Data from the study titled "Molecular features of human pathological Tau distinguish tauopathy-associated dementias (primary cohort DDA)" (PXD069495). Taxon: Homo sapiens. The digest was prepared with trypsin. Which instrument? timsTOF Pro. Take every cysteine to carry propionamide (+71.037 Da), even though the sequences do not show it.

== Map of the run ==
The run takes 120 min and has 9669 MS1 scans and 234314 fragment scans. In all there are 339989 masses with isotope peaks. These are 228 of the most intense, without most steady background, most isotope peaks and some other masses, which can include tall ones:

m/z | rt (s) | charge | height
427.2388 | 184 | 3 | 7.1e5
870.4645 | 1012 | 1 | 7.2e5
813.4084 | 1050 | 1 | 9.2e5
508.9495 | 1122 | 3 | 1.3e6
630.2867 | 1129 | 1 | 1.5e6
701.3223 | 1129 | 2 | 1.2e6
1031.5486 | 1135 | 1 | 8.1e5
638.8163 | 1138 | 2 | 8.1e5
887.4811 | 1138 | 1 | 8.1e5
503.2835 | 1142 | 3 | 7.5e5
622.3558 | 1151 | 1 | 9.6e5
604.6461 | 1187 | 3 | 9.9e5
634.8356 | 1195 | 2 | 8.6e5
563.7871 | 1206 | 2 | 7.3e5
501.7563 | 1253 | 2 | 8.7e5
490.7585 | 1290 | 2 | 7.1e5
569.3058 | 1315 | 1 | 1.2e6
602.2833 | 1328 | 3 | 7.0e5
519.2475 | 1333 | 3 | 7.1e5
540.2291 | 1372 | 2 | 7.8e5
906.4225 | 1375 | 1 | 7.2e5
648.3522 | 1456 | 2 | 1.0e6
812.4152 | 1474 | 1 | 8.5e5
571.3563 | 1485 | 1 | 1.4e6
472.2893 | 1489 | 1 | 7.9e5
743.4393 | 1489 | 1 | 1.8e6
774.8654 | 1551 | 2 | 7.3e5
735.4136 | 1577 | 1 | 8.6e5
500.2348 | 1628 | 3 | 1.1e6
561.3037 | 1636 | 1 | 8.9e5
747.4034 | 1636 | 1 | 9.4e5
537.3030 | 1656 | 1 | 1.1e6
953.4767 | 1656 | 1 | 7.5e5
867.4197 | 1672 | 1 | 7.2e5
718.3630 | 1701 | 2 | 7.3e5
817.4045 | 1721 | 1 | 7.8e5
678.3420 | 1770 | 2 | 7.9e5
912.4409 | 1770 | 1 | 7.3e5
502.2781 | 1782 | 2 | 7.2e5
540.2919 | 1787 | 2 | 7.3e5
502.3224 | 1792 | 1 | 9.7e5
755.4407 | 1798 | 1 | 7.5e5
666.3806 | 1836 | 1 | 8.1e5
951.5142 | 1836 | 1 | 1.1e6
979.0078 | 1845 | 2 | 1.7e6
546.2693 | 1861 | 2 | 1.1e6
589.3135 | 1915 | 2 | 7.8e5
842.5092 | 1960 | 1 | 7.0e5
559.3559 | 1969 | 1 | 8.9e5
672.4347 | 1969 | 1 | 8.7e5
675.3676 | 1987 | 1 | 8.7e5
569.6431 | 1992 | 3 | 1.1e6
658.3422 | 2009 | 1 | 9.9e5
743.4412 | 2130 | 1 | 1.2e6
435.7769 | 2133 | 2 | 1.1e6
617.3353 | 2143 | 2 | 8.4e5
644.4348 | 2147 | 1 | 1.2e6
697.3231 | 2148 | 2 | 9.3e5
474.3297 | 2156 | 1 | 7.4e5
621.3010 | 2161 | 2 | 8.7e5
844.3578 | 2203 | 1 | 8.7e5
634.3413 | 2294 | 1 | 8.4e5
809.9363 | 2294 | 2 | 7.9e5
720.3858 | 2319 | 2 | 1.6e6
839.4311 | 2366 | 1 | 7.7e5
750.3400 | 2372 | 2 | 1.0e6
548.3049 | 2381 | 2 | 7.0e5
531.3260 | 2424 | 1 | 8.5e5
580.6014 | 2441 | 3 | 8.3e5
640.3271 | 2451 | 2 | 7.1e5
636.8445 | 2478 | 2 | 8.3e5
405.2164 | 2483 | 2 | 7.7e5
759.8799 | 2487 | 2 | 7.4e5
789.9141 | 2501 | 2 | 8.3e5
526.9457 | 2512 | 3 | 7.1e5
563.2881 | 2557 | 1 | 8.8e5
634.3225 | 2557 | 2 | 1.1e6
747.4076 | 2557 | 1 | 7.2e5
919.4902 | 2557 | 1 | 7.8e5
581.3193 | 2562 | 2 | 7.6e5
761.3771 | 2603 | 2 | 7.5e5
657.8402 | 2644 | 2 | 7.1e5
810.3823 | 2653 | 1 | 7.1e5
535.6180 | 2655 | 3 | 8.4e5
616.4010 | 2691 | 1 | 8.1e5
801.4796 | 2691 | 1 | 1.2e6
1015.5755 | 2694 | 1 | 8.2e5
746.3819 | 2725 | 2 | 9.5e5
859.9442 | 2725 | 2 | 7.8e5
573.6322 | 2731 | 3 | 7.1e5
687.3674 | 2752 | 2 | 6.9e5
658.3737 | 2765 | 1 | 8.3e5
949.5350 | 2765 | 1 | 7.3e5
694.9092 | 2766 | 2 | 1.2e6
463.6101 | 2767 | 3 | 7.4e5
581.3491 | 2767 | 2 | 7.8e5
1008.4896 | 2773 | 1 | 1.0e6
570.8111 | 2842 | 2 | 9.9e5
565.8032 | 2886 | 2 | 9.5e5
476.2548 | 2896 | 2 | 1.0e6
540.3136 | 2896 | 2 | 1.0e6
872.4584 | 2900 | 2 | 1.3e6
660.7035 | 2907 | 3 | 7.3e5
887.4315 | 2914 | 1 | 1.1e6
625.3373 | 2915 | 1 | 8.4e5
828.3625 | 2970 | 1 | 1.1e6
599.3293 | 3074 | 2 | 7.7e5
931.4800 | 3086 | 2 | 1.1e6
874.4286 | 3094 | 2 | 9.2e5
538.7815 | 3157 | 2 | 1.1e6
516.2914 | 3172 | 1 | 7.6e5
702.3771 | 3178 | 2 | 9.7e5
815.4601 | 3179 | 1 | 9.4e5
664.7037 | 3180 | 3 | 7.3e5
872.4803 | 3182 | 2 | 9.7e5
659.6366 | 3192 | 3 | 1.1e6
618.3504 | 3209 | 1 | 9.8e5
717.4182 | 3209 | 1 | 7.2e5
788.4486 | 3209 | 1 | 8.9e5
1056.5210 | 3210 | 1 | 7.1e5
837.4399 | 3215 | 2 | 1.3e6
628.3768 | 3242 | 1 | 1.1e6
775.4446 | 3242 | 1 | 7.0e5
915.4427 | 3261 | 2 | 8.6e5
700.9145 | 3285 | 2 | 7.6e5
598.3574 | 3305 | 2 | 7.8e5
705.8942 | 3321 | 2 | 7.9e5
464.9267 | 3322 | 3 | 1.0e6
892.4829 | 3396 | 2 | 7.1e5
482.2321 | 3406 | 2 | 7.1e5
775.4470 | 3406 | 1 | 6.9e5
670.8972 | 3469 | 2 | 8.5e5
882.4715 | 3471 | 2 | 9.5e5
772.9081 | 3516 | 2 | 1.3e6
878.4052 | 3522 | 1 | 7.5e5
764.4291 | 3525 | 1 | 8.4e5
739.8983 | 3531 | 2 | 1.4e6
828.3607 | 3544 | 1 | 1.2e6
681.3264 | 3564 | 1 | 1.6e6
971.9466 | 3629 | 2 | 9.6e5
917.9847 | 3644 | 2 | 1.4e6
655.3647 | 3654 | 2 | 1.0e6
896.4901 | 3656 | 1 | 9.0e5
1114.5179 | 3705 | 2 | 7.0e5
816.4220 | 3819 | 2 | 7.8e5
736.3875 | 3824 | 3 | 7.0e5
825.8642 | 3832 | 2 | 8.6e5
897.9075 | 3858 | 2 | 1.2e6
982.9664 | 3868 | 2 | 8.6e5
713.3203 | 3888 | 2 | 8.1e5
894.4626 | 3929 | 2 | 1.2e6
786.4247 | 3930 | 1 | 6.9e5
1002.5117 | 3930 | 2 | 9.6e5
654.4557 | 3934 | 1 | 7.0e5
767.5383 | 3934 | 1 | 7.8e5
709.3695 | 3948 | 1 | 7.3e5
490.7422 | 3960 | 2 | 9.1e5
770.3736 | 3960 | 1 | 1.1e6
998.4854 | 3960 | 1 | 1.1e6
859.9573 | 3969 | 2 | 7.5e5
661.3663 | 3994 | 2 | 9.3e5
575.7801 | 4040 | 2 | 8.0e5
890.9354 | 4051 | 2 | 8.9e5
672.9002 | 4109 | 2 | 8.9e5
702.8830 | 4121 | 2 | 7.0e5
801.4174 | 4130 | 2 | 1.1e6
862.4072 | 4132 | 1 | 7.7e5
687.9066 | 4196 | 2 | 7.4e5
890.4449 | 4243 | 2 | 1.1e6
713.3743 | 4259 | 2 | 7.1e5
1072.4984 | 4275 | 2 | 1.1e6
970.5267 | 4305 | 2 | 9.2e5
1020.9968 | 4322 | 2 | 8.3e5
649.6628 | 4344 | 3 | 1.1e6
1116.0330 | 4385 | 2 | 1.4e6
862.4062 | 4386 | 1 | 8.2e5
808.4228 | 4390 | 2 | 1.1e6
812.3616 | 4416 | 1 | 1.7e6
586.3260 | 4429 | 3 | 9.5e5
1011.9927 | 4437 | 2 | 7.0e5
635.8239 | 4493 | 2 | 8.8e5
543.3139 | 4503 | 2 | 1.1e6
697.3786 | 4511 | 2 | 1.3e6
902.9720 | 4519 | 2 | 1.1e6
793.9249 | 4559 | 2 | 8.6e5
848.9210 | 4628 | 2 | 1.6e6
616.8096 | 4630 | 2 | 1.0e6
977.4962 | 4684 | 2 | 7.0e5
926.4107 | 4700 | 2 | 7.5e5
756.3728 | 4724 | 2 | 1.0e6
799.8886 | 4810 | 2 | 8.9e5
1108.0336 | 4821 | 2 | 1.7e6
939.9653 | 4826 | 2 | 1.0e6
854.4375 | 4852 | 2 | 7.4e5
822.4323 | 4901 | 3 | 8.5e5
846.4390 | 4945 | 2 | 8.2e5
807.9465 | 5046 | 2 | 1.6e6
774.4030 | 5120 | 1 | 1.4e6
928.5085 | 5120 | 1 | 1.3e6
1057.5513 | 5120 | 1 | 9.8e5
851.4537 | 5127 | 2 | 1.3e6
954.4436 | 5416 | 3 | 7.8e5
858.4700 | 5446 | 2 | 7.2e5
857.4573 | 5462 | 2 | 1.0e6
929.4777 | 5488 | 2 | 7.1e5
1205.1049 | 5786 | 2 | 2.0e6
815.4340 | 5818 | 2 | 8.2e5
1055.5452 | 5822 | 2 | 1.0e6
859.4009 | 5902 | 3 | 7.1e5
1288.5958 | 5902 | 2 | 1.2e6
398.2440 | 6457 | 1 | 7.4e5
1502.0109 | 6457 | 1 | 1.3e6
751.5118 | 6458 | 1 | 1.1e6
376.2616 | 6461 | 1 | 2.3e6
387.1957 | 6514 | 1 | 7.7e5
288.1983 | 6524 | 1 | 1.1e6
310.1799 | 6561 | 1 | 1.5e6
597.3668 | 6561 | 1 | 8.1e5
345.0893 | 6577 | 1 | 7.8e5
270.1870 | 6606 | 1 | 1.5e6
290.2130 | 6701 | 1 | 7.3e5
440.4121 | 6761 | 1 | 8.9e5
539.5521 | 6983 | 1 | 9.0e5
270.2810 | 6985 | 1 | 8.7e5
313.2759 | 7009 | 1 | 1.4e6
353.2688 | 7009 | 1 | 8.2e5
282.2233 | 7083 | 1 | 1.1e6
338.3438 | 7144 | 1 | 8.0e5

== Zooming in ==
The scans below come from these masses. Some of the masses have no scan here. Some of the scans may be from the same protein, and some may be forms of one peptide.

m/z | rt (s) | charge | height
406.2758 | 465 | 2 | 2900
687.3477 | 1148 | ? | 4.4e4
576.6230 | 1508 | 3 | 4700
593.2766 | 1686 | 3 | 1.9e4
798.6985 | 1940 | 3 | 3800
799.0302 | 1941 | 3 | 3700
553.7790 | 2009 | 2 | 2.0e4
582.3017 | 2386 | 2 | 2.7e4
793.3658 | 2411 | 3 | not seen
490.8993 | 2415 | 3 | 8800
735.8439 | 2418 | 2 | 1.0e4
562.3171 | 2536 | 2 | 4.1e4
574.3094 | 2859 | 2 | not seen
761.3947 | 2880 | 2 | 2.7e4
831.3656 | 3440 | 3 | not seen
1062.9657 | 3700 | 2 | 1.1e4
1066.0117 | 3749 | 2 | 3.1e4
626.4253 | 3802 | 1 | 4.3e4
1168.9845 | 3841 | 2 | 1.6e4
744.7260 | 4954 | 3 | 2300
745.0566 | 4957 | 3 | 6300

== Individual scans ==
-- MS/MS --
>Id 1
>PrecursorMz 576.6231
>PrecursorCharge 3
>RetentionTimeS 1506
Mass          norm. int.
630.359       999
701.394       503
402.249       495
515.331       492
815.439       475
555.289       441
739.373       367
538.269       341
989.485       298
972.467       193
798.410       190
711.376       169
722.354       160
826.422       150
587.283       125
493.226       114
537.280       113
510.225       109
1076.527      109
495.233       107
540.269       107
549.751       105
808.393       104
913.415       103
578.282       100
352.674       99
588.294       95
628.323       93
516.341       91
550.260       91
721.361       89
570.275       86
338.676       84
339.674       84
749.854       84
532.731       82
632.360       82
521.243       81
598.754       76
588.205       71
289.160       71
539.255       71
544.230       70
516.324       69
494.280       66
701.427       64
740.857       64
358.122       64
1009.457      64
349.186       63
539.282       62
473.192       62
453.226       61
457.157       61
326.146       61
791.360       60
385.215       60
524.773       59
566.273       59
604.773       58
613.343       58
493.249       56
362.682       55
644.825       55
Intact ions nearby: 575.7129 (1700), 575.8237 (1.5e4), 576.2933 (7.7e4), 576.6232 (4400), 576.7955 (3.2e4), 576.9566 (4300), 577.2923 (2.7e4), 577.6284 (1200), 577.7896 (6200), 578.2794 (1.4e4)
Peptide: KTPNNPSCNADLINR
ID confidence: 99%
From: Voltage-dependent calcium channel subunit alpha-2/delta-1 (CACNA2D1, P54289)
Ions assigned: 289.160 y2; 402.249 y3; 515.331 y4; 630.359 y5; 701.394 y6; 815.439 y7; 989.485 y8; 1076.527 y9; 587.283 y10 2+; 749.854 y13 2+; 555.289 b5; 739.373 b7; 913.415 b8; 549.751 b10 2+; 385.215 y3-NH3; 613.343 y5-NH3; 798.410 y7-NH3; 972.467 y8-NH3; 578.282 y10-H2O 2+; 740.857 y13-H2O 2+; 791.360 y14-H2O 2+; 537.280 b5-H2O; 538.269 b5-NH3; 721.361 b7-H2O; 722.354 b7-NH3; 1009.457 b9-H2O; 598.754 b11-NH3 2+; 711.376 a7; 326.146 internal-PNN

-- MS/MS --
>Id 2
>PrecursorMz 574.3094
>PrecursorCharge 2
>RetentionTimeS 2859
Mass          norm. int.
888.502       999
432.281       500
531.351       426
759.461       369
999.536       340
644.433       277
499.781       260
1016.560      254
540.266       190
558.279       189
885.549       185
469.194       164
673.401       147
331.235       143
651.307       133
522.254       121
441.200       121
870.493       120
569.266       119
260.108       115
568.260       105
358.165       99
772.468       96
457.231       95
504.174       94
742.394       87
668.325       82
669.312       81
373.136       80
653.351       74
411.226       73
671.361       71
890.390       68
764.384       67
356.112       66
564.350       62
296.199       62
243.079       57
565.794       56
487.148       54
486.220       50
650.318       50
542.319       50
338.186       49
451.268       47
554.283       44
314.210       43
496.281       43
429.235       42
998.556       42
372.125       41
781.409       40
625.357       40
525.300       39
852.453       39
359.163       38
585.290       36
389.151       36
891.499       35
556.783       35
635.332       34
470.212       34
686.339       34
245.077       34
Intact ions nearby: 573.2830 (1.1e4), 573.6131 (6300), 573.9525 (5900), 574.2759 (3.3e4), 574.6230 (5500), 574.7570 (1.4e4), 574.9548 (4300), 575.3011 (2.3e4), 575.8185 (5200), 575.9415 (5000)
Peptide: MQEDLVTLAK
ID confidence: 99%
From: Voltage-dependent calcium channel subunit alpha-2/delta-1 (CACNA2D1, P54289)
Ions assigned: 331.235 y3; 432.281 y4; 531.351 y5; 644.433 y6; 759.461 y7; 888.502 y8; 1016.560 y9; 260.108 b2; 389.151 b3; 504.174 b4; 314.210 y3-NH3; 870.493 y8-H2O; 998.556 y9-H2O; 999.536 y9-NH3; 499.781 y9-H2O 2+; 243.079 b2-NH3; 372.125 b3-NH3; 487.148 b4-NH3; 565.794 parent-NH3 2+; 245.077 internal-ED; 373.136 internal-QED; 429.235 internal-DLVT; 457.231 internal-EDLV; 486.220 internal-QEDL

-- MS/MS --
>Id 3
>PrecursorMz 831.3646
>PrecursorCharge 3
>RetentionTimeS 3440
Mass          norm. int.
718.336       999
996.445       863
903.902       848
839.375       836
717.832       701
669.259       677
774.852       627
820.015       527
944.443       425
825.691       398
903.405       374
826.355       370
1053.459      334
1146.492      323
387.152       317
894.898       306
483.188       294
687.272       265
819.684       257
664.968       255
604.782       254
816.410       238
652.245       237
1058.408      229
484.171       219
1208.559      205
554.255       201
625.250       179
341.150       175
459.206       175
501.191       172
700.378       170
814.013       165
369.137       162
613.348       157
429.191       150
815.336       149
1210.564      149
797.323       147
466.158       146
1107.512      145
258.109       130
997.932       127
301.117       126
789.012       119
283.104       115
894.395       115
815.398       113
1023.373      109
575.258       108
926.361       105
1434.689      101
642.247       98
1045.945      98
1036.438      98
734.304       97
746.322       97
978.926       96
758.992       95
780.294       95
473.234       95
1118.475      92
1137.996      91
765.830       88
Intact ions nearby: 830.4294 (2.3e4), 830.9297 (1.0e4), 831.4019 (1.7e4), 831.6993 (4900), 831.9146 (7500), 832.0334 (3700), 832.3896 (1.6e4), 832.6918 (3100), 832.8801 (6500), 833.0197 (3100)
Peptide: EAGENWQENPETYEDSFYKR
ID confidence: 99%
From: Voltage-dependent calcium channel subunit alpha-2/delta-1 (CACNA2D1, P54289)
Ions assigned: 613.348 y4; 700.378 y5; 815.398 y6; 944.443 y7; 1107.512 y8; 554.255 y8 2+; 1208.559 y9; 604.782 y9 2+; 717.832 y11 2+; 774.852 y12 2+; 839.375 y13 2+; 903.405 y14 2+; 996.445 y15 2+; 1053.459 y16 2+; 1146.492 y18 2+; 258.109 b3; 387.152 b4; 501.191 b5; 687.272 b6; 815.336 b7; 1058.408 b9; 894.395 y14-H2O 2+; 894.898 y14-NH3 2+; 1137.996 y18-NH3 2+; 369.137 b4-H2O; 483.188 b5-H2O; 484.171 b5-NH3; 669.259 b6-H2O; 797.323 b7-H2O; 926.361 b8-H2O; 825.691 parent-NH3 3+; 429.191 internal-NWQ; 718.336 y11 2+ isotope

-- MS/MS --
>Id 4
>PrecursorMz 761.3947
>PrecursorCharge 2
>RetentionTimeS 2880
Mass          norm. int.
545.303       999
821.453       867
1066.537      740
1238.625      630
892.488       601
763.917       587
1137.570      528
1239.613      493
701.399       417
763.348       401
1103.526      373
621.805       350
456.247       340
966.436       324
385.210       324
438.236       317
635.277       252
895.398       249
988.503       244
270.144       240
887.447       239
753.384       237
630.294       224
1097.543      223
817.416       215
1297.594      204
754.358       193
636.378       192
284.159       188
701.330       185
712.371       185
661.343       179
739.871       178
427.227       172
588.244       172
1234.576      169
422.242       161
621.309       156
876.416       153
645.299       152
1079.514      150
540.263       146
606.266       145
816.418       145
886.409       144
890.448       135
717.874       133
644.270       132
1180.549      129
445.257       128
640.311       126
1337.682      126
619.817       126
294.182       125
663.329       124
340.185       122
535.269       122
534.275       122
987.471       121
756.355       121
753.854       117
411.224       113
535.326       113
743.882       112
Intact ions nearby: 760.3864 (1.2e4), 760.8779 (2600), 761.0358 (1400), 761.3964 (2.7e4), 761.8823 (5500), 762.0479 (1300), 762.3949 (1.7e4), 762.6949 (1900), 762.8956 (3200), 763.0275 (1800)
Peptide: SPVTACAGQTLQFK
ID confidence: 99%
From: NHL repeat-containing protein 2 (NHLRC2, Q8NBF2)
Ions assigned: 294.182 y2; 422.242 y3; 535.326 y4; 636.378 y5; 821.453 y7; 411.224 y7 2+; 892.488 y8; 1066.537 y9; 1137.570 y10; 1238.625 y11; 619.817 y11 2+; 1337.682 y12; 717.874 y13 2+; 284.159 b3; 385.210 b4; 456.247 b5; 630.294 b6; 701.330 b7; 886.409 b9; 987.471 b10; 438.236 b5-H2O

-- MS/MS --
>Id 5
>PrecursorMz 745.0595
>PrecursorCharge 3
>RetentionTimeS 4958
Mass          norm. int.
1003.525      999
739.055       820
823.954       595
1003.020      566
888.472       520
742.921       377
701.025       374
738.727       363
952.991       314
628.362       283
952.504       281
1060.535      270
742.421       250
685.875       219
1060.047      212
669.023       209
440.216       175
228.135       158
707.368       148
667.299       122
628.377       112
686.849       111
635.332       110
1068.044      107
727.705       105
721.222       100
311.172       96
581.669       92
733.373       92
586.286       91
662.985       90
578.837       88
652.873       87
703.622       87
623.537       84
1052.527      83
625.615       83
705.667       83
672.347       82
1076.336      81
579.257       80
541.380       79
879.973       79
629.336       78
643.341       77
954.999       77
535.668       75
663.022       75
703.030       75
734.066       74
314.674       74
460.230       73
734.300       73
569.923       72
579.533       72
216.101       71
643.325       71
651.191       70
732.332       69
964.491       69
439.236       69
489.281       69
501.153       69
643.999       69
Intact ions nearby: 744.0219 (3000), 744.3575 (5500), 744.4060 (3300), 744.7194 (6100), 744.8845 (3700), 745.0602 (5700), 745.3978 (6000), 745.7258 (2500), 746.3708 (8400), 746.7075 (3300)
Peptide: INTQEYLDVLGRPMVLAGDK with an M+1 precursor
ID confidence: 85%
Other candidates: INTQ[Deamidated]EYLDVLGRPMVLAGDK 5%
A deamidated peptide is hard to tell from a heavier isotope of the unmodified one.
From: Voltage-dependent calcium channel subunit alpha-2/delta-1 (CACNA2D1, P54289)
Ions assigned (best match): 578.837 y11 2+; 628.362 y12 2+; 685.875 y13 2+; 742.421 y14 2+; 823.954 y15 2+; 888.472 y16 2+; 952.504 y17 2+; 635.332 y17 3+; 1003.020 y18 2+; 669.023 y18 3+; 1060.047 y19 2+; 228.135 b2; 586.286 b5; 879.973 y16-NH3 2+; 311.172 b3-H2O; 439.236 b4-H2O; 440.216 b4-NH3; 732.332 b6-NH3; 738.727 parent-H2O 3+; 739.055 parent-NH3 3+; 742.921 y14 2+ isotope; 1003.525 y18 2+ isotope

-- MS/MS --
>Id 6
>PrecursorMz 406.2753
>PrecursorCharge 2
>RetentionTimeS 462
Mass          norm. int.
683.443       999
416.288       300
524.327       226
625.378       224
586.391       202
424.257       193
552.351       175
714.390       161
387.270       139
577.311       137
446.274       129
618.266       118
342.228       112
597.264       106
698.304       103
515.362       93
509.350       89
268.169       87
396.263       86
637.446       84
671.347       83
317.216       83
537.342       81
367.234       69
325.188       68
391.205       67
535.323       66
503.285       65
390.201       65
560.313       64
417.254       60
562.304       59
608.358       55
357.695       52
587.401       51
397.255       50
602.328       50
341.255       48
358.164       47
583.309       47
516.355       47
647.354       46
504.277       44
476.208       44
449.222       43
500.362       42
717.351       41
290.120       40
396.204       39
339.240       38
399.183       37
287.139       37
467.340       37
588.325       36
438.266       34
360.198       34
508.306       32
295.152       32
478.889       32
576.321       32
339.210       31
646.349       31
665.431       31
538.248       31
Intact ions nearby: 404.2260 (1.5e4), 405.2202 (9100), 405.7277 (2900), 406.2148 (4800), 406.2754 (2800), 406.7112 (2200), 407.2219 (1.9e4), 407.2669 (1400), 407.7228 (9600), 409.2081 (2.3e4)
Peptide: KPAVVGIK
ID confidence: 99%
From: Voltage-dependent calcium channel subunit alpha-2/delta-1 (CACNA2D1, P54289)
Ions assigned: 317.216 y3; 416.288 y4; 515.362 y5; 586.391 y6; 683.443 y7; 342.228 y7 2+; 396.263 b4; 552.351 b6; 665.431 b7; 535.323 b6-NH3; 268.169 b6-NH3 2+; 367.234 internal-PAVV; 424.257 internal-PAVVG; 537.342 internal-PAVVGI

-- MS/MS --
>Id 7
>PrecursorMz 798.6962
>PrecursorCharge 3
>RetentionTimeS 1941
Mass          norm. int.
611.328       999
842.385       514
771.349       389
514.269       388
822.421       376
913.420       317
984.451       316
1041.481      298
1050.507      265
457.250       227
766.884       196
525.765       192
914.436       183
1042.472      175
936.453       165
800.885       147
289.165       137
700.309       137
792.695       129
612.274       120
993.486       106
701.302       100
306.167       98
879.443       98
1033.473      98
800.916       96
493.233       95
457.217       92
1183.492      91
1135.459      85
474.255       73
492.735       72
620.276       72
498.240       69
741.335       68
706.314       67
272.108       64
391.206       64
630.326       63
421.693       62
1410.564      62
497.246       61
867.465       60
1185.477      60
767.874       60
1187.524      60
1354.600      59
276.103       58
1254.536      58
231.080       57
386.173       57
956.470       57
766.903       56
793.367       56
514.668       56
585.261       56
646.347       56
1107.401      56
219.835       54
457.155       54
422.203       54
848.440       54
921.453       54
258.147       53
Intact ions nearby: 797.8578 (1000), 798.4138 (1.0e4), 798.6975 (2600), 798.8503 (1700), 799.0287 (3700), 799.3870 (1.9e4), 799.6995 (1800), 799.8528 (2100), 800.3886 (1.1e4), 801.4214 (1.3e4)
Peptide: [Acetyl]-M[Oxidation]DRPAAAAAAGCEGGGGPNPGPAGGR
ID confidence: 99%
From: Phosphatidylinositol-3-phosphate phosphatase MTMR1 (MTMR1, Q13613)
Ions assigned: 289.165 y3; 457.250 y5; 514.269 y6; 611.328 y7; 306.167 y7 2+; 822.421 y9; 879.443 y10; 936.453 y11; 993.486 y12; 497.246 y12 2+; 1050.507 y13; 525.765 y13 2+; 741.335 y17 2+; 700.309 b6; 771.349 b7; 386.173 b7 2+; 842.385 b8; 421.693 b8 2+; 913.420 b9; 457.217 b9 2+; 984.451 b10; 492.735 b10 2+; 1041.481 b11; 701.302 b14 2+; 1033.473 y13-NH3; 792.695 parent-H2O 3+

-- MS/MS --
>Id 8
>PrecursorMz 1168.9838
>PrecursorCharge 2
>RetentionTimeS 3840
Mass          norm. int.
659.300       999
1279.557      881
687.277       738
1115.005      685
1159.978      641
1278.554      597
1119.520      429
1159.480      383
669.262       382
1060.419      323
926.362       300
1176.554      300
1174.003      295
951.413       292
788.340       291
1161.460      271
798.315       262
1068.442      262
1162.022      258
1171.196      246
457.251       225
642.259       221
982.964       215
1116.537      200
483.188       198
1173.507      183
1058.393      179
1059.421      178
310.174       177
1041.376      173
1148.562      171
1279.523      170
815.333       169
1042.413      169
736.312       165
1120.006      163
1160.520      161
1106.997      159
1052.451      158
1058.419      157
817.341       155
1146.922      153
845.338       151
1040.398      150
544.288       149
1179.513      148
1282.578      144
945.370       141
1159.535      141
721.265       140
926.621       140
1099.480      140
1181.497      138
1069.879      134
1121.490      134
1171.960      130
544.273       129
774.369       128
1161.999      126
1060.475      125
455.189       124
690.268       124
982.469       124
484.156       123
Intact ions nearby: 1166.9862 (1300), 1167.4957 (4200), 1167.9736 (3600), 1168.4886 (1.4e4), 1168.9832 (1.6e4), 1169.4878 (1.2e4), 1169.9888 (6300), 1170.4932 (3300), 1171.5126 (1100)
Peptide: EAGENWQENPETYEDSFYK with an M+1 precursor
ID confidence: 85%
From: Voltage-dependent calcium channel subunit alpha-2/delta-1 (CACNA2D1, P54289)
Ions assigned: 310.174 y2; 457.251 y3; 544.273 y4; 659.300 y5; 788.340 y6; 951.413 y7; 1052.451 y8; 1181.497 y9; 1278.554 y10; 1068.442 y17 2+; 687.277 b6; 815.333 b7; 1058.419 b9; 1059.421 y17-H2O 2+; 483.188 b5-H2O; 669.262 b6-H2O; 798.315 b7-NH3; 926.362 b8-H2O; 1040.398 b9-H2O; 1041.376 b9-NH3; 1159.480 parent-H2O 2+; 1159.978 parent-NH3 2+; 1279.557 y10 isotope

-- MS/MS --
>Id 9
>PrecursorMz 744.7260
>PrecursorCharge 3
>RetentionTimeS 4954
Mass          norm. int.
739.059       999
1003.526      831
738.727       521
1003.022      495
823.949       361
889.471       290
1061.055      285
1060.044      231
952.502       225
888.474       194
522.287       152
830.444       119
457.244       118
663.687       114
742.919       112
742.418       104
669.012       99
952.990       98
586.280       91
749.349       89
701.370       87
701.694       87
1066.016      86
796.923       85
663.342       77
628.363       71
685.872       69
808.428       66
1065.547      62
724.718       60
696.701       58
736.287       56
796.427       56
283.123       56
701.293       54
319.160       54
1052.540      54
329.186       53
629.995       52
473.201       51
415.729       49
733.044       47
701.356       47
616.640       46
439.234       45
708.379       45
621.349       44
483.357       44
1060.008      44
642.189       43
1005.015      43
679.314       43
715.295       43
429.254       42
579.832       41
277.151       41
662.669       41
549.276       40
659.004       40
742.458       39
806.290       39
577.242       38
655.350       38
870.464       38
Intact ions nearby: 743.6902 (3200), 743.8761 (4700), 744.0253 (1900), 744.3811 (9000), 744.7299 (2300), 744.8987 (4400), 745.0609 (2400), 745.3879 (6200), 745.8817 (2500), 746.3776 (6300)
Peptide: INTQEYLDVLGRPMVLAGDK
ID confidence: 99%
From: Voltage-dependent calcium channel subunit alpha-2/delta-1 (CACNA2D1, P54289)
Ions assigned: 319.160 y3; 830.444 y8; 415.729 y8 2+; 522.287 y10 2+; 628.363 y12 2+; 685.872 y13 2+; 742.418 y14 2+; 823.949 y15 2+; 888.474 y16 2+; 952.502 y17 2+; 1003.022 y18 2+; 1060.044 y19 2+; 329.186 b3; 457.244 b4; 586.280 b5; 749.349 b6; 439.234 b4-H2O; 738.727 parent-H2O 3+; 739.059 parent-NH3 3+; 473.201 internal-NTQE; 742.919 y14 2+ isotope; 1003.526 y18 2+ isotope

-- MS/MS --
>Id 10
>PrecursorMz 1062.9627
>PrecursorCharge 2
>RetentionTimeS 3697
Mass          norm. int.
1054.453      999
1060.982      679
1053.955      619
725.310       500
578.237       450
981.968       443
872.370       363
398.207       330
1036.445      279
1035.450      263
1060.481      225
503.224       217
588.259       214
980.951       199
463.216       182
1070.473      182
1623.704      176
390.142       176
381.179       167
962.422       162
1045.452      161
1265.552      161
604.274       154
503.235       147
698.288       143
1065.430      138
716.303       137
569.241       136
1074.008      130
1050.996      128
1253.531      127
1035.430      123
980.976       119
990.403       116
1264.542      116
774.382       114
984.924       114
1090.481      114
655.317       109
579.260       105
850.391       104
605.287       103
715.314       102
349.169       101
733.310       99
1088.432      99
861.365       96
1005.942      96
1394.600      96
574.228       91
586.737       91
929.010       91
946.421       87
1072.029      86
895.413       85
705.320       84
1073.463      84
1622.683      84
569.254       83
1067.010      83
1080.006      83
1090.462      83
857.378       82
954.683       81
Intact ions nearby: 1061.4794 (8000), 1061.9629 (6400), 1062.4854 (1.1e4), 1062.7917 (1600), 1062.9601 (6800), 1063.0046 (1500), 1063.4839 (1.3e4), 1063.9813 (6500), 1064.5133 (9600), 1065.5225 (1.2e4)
Peptide: QSCITEQTQYFFDNDSK
ID confidence: 99%
From: Voltage-dependent calcium channel subunit alpha-2/delta-1 (CACNA2D1, P54289)
Ions assigned: 349.169 y3; 463.216 y4; 578.237 y5; 725.310 y6; 872.370 y7; 1035.450 y8; 1264.542 y10; 1622.683 y13; 390.142 b3; 503.224 b4; 604.274 b5; 733.310 b6; 861.365 b7; 962.422 b8; 1090.481 b9; 1253.531 b10; 946.421 y15-H2O 2+; 990.403 y16-NH3 2+; 715.314 b6-H2O; 716.303 b6-NH3; 1073.463 b9-NH3; 705.320 a6; 1053.955 parent-H2O 2+; 1054.453 parent-NH3 2+; 1036.445 y8 isotope; 1265.552 y10 isotope

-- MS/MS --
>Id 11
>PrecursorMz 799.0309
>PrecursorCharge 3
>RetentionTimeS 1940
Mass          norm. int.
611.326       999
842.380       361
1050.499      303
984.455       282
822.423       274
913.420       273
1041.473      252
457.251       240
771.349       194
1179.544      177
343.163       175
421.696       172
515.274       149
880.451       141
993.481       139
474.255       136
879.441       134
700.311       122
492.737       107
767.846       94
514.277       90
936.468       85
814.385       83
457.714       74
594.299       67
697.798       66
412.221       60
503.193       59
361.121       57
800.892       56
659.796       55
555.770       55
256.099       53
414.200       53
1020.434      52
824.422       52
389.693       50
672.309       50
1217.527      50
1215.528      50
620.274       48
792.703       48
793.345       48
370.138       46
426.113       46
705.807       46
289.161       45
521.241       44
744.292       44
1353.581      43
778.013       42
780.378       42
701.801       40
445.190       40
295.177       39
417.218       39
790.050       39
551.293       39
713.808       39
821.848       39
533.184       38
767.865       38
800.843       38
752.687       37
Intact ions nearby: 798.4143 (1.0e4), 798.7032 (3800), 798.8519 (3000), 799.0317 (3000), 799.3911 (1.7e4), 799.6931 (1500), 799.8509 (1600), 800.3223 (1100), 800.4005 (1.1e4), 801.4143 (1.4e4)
Relative to scan 7, the neutral mass is about 1.00 Da heavier. The peaks in common include that scan's y5, y6, y7, y9, y10, y11, y12 and y13. Shifted by that mass, divided by the ion's charge: scan 7's b9 2+ to 457.714, b14 2+ to 701.801.
Peptide: [Carbamyl]-M[Oxidation]DRPAAAAAAGCEGGGGPNPGPAGGR
ID confidence: 70%
Other candidates: [Carbamyl]-MDRP[Oxidation]AAAAAAGCEGGGGPNPGPAGGR 10%
Positional isomers that this scan does not fully resolve.
From: Phosphatidylinositol-3-phosphate phosphatase MTMR1 (MTMR1, Q13613), if the peptide is right
Ions assigned (best match): 289.161 y3; 457.251 y5; 514.277 y6; 611.326 y7; 822.423 y9; 879.441 y10; 936.468 y11; 993.481 y12; 1050.499 y13; 1179.544 y14; 1353.581 y15; 705.807 y16 2+; 457.714 b9 2+; 701.801 b14 2+; 594.299 y7-NH3; 767.846 y18-H2O 2+; 793.345 parent-NH3 3+; 880.451 y10 isotope

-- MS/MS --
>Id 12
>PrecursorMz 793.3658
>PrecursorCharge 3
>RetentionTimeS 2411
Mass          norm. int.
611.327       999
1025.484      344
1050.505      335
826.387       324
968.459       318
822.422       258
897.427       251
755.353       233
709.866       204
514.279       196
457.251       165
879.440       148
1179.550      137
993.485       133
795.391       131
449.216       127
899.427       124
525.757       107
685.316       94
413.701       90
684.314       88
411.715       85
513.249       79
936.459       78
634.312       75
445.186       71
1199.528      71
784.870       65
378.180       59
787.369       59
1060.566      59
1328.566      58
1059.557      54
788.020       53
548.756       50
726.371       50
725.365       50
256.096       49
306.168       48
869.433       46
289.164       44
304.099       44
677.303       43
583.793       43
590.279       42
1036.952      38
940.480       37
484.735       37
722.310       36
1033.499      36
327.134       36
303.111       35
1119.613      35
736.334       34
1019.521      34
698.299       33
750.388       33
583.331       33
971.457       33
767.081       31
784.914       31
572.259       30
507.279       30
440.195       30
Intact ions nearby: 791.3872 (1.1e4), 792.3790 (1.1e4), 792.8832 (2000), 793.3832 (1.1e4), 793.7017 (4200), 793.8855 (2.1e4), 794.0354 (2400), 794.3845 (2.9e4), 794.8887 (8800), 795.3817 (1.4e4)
Relative to scan 7, the neutral mass is about 15.99 Da lighter. Shared peaks include scan 7's y7, y7 2+, y9, y10, y11, y12, y13 and y13 2+. Shifted by that mass, divided by the ion's charge: that scan's b6 to 684.314, b7 to 755.353, b7 2+ to 378.180, b8 to 826.387, b8 2+ to 413.701.
Peptide: [Acetyl]-MDRPAAAAAAGCEGGGGPNPGPAGGR
ID confidence: 99%
From: Phosphatidylinositol-3-phosphate phosphatase MTMR1 (MTMR1, Q13613)
Ions assigned: 289.164 y3; 457.251 y5; 514.279 y6; 611.327 y7; 306.168 y7 2+; 725.365 y8; 822.422 y9; 411.715 y9 2+; 879.440 y10; 936.459 y11; 993.485 y12; 1050.505 y13; 525.757 y13 2+; 1179.550 y14; 590.279 y14 2+; 677.303 y15 2+; 445.186 b3; 684.314 b6; 755.353 b7; 378.180 b7 2+; 826.387 b8; 413.701 b8 2+; 897.427 b9; 449.216 b9 2+; 968.459 b10; 484.735 b10 2+; 1025.484 b11; 513.249 b11 2+; 1199.528 b12; 1328.566 b13; 1036.952 b23-NH3 2+; 869.433 a9; 787.369 parent-H2O 3+; 303.111 internal-AGC

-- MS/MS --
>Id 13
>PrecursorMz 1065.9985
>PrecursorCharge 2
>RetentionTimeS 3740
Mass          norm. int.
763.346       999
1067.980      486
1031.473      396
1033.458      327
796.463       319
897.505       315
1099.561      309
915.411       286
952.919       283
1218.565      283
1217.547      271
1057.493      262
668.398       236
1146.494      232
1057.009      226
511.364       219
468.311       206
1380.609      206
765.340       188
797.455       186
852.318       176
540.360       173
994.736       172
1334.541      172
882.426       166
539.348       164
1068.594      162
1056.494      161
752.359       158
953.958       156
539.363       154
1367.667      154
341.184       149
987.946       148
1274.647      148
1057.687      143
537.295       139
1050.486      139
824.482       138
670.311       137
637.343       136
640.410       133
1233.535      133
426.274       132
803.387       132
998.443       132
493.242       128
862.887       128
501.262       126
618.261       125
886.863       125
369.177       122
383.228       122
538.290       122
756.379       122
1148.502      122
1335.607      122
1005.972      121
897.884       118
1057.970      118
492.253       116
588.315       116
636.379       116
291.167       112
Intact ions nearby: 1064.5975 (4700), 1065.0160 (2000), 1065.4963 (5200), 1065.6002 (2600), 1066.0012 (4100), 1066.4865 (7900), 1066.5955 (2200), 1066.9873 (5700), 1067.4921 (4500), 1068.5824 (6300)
Peptide: LLIQAEQTSDGPNPCDMVK with an M+1 precursor
ID confidence: 85%
From: Voltage-dependent calcium channel subunit alpha-2/delta-1 (CACNA2D1, P54289)
Ions assigned: 492.253 y4; 763.346 y6; 1031.473 y9; 1146.494 y10; 1233.535 y11; 468.311 b4; 539.348 b5; 668.398 b6; 796.463 b7; 897.505 b8; 1099.561 b10; 1367.667 b13; 511.364 a5; 1056.494 parent-H2O 2+; 1057.009 parent-NH3 2+; 426.274 internal-LIQA

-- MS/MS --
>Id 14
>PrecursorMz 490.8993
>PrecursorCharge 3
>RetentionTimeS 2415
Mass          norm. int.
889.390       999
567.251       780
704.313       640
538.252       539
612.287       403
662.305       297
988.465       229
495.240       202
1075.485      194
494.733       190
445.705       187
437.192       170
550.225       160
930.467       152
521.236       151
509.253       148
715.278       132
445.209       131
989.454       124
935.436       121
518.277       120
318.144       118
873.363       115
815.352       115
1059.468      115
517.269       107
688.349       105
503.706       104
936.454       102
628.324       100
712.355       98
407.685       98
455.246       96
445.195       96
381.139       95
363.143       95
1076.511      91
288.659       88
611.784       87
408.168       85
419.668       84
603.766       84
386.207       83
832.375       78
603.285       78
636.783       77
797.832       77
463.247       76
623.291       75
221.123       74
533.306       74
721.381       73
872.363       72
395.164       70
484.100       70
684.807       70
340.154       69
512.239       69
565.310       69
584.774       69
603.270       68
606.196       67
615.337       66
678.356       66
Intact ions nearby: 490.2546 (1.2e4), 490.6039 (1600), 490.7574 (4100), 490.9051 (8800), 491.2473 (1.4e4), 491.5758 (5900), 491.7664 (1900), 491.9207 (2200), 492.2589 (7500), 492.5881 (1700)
Peptide: FTFSVGQHNYDR
ID confidence: 99%
From: Voltage-dependent calcium channel subunit alpha-2/delta-1 (CACNA2D1, P54289)
Ions assigned: 567.251 y4; 704.313 y5; 832.375 y6; 889.390 y7; 445.195 y7 2+; 988.465 y8; 494.733 y8 2+; 1075.485 y9; 538.252 y9 2+; 611.784 y10 2+; 662.305 y11 2+; 550.225 y4-NH3; 815.352 y6-NH3; 407.685 y6-H2O 2+; 408.168 y6-NH3 2+; 872.363 y7-NH3; 603.270 y10-NH3 2+; 437.192 internal-GQHN; 603.766 y10-NH3 2+ isotope

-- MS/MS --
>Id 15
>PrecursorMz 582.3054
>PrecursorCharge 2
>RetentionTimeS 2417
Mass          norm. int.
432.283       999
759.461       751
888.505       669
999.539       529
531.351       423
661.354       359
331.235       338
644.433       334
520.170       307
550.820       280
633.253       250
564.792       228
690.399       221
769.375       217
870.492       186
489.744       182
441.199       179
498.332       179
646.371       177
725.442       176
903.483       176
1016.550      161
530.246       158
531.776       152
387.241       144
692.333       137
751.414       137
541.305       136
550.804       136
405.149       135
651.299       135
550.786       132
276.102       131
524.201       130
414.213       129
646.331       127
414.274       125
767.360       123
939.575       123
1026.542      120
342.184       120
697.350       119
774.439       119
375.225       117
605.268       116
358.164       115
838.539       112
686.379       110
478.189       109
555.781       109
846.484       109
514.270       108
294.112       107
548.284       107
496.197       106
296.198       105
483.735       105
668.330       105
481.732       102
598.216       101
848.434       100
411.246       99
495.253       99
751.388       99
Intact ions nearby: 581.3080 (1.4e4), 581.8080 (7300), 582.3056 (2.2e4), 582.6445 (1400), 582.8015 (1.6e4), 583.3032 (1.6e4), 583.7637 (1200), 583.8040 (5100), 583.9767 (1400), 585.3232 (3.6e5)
Compared with scan 2, this peptide measures about 15.99 Da heavier. Shared peaks include scan 2's y3, y4, y5, y6, y7 and y8. Moved by the same mass: scan 2's b2 to 276.102, b3 to 405.149, b4 to 520.170.
Peptide: M[Oxidation]QEDLVTLAK
ID confidence: 99%
From: Voltage-dependent calcium channel subunit alpha-2/delta-1 (CACNA2D1, P54289)
Ions assigned: 331.235 y3; 432.283 y4; 531.351 y5; 644.433 y6; 759.461 y7; 888.505 y8; 276.102 b2; 405.149 b3; 520.170 b4; 633.253 b5; 414.274 y4-H2O; 870.492 y8-H2O; 999.539 y9-NH3; 668.330 b6-CH4SO; 769.375 b7-CH4SO; 358.164 internal-EDL

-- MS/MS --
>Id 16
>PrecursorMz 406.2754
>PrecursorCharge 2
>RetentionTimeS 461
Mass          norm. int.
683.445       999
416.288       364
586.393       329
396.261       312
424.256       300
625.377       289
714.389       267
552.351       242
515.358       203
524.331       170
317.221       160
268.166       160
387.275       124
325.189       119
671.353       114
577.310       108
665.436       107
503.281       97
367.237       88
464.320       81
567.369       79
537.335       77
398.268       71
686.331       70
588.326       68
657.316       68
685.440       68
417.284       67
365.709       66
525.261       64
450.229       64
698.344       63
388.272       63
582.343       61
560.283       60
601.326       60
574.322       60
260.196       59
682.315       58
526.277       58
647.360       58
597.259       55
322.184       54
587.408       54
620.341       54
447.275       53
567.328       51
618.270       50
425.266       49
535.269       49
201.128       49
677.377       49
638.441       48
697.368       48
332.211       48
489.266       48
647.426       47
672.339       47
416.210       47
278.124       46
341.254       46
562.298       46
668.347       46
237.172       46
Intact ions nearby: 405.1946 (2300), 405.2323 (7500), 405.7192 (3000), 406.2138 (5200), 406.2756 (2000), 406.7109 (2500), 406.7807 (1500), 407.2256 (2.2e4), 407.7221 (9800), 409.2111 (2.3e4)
The same precursor as scan 6 and at about the same time. The peaks in common include that scan's b4, b6, b7, y3, y4, y5, y6 and y7.
Peptide: KPAVVGIK
ID confidence: 99%
From: Voltage-dependent calcium channel subunit alpha-2/delta-1 (CACNA2D1, P54289)
Ions assigned: 260.196 y2; 317.221 y3; 416.288 y4; 515.358 y5; 586.393 y6; 683.445 y7; 396.261 b4; 552.351 b6; 665.436 b7; 268.166 b6-NH3 2+; 647.426 b7-H2O; 367.237 internal-PAVV; 424.256 internal-PAVVG

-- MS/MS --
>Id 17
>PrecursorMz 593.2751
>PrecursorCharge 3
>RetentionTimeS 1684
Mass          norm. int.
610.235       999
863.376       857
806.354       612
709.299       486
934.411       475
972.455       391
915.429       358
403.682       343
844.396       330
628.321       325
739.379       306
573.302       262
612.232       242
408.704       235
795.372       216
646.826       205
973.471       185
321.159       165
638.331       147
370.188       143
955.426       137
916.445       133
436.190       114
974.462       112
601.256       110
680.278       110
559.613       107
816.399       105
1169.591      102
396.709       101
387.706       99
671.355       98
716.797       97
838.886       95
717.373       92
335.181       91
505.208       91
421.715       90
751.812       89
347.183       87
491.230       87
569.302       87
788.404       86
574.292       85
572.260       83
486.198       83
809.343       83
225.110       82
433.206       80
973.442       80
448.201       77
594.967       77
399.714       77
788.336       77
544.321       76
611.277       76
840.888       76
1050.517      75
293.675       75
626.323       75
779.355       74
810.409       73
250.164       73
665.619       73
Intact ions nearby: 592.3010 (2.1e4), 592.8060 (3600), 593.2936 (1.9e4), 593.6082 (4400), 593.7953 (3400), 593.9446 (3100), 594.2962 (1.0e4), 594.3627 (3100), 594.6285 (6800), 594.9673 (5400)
Peptide: TSIRDPCAGPVCDCK
ID confidence: 99%
From: Voltage-dependent calcium channel subunit alpha-2/delta-1 (CACNA2D1, P54289)
Ions assigned: 321.159 y2; 436.190 y3; 610.235 y4; 709.299 y5; 806.354 y6; 403.682 y6 2+; 863.376 y7; 934.411 y8; 795.372 y13 2+; 838.886 y14 2+; 573.302 b5; 844.396 b7; 915.429 b8; 972.455 b9; 788.336 y6-H2O; 955.426 b9-NH3; 816.399 a7; 486.198 internal-PVCD

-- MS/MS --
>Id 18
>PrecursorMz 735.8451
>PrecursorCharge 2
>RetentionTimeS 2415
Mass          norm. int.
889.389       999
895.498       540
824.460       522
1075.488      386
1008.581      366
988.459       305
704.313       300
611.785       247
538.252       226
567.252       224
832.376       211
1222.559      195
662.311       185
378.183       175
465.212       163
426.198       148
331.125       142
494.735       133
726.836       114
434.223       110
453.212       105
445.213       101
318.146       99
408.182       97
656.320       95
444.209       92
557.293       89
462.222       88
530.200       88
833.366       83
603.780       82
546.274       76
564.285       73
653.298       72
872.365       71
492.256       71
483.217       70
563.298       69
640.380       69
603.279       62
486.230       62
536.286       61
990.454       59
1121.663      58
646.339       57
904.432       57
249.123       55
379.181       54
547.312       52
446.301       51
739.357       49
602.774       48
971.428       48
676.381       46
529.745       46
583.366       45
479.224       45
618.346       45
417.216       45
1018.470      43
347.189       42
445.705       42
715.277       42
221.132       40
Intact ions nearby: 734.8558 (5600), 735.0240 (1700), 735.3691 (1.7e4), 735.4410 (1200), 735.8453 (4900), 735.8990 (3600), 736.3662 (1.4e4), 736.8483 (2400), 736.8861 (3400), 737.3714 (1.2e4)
Same neutral mass as scan 14, in a different charge state and at about the same time. The peaks in common include scan 14's y6, y7, y8, y8 2+, y9, y9 2+, y10 2+ and y11 2+.
Peptide: FTFSVGQHNYDR
ID confidence: 99%
From: Voltage-dependent calcium channel subunit alpha-2/delta-1 (CACNA2D1, P54289)
Ions assigned: 453.212 y3; 567.252 y4; 704.313 y5; 832.376 y6; 889.389 y7; 988.459 y8; 494.735 y8 2+; 1075.488 y9; 538.252 y9 2+; 1222.559 y10; 611.785 y10 2+; 662.311 y11 2+; 249.123 b2; 483.217 b4; 904.432 b8; 1018.470 b9; 408.182 y6-NH3 2+; 872.365 y7-NH3; 971.428 y8-NH3; 529.745 y9-NH3 2+; 602.774 y10-H2O 2+; 603.279 y10-NH3 2+; 653.298 y11-H2O 2+; 378.183 b3-H2O; 465.212 b4-H2O; 564.285 b5-H2O; 444.209 b8-NH3 2+; 221.132 a2; 726.836 parent-H2O 2+; 530.200 internal-HNYD; 603.780 y10-NH3 2+ isotope

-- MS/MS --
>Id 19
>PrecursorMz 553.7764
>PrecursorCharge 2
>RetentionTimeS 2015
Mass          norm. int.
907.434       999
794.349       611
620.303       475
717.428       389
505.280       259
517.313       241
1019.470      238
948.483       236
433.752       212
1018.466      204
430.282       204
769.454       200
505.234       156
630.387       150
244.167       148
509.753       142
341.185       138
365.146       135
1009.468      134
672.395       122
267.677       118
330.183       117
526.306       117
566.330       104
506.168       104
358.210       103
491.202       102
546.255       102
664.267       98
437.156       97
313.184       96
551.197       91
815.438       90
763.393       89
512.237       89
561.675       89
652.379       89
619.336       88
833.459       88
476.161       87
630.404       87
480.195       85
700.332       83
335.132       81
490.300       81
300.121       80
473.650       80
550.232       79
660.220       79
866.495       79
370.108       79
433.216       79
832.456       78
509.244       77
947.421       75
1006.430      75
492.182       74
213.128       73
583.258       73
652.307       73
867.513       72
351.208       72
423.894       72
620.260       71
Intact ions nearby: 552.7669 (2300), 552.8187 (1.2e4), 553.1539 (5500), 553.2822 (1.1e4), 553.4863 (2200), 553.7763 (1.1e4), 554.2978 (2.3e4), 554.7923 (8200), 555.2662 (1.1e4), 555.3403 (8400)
Peptide: AQLCDFNPK
ID confidence: 99%
From: Clathrin light chain B (CLTB, P09497)
Ions assigned: 244.167 y2; 358.210 y3; 505.280 y4; 620.303 y5; 794.349 y6; 907.434 y7; 313.184 b3; 341.185 y3-NH3; 1018.466 y8-NH3; 509.244 y8-H2O 2+; 550.232 internal-LCDF; 1019.470 y8-NH3 isotope

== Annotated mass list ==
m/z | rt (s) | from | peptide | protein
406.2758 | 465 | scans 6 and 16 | KPAVVGIK | CACNA2D1
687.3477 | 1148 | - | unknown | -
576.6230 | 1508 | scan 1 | KTPNNPSCNADLINR | CACNA2D1
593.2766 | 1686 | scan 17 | TSIRDPCAGPVCDCK | CACNA2D1
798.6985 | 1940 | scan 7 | [Acetyl]-M[Oxidation]DRPAAAAAAGCEGGGGPNPGPAGGR | MTMR1
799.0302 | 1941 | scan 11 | [Carbamyl]-M[Oxidation]DRPAAAAAAGCEGGGGPNPGPAGGR (uncertain) | MTMR1, if the peptide is right
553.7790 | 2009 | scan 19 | AQLCDFNPK | CLTB
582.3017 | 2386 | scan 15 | M[Oxidation]QEDLVTLAK | CACNA2D1
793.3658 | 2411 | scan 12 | [Acetyl]-MDRPAAAAAAGCEGGGGPNPGPAGGR | MTMR1
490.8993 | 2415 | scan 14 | FTFSVGQHNYDR | CACNA2D1
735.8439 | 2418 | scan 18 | FTFSVGQHNYDR | CACNA2D1
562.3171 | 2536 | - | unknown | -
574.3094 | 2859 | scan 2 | MQEDLVTLAK | CACNA2D1
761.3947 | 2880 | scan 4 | SPVTACAGQTLQFK | NHLRC2
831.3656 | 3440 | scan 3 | EAGENWQENPETYEDSFYKR | CACNA2D1
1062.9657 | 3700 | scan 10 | QSCITEQTQYFFDNDSK | CACNA2D1
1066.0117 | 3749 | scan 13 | LLIQAEQTSDGPNPCDMVK with an M+1 precursor | CACNA2D1
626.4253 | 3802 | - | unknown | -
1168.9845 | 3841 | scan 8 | EAGENWQENPETYEDSFYK with an M+1 precursor | CACNA2D1
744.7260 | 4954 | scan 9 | INTQEYLDVLGRPMVLAGDK | CACNA2D1
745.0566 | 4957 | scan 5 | INTQEYLDVLGRPMVLAGDK with an M+1 precursor | CACNA2D1

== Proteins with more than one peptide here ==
- Scans 1, 2, 3, 5, 6, 8, 9, 10, 13, 14, 15, 16, 17 and 18: 10 peptides of Voltage-dependent calcium channel subunit alpha-2/delta-1 (CACNA2D1, P54289). These scans cover residues 40-49, 385-396, 421-440, 690-704, 747-766, 808-815, 828-842, 972-988 and 1030-1048 of its 1103 residues.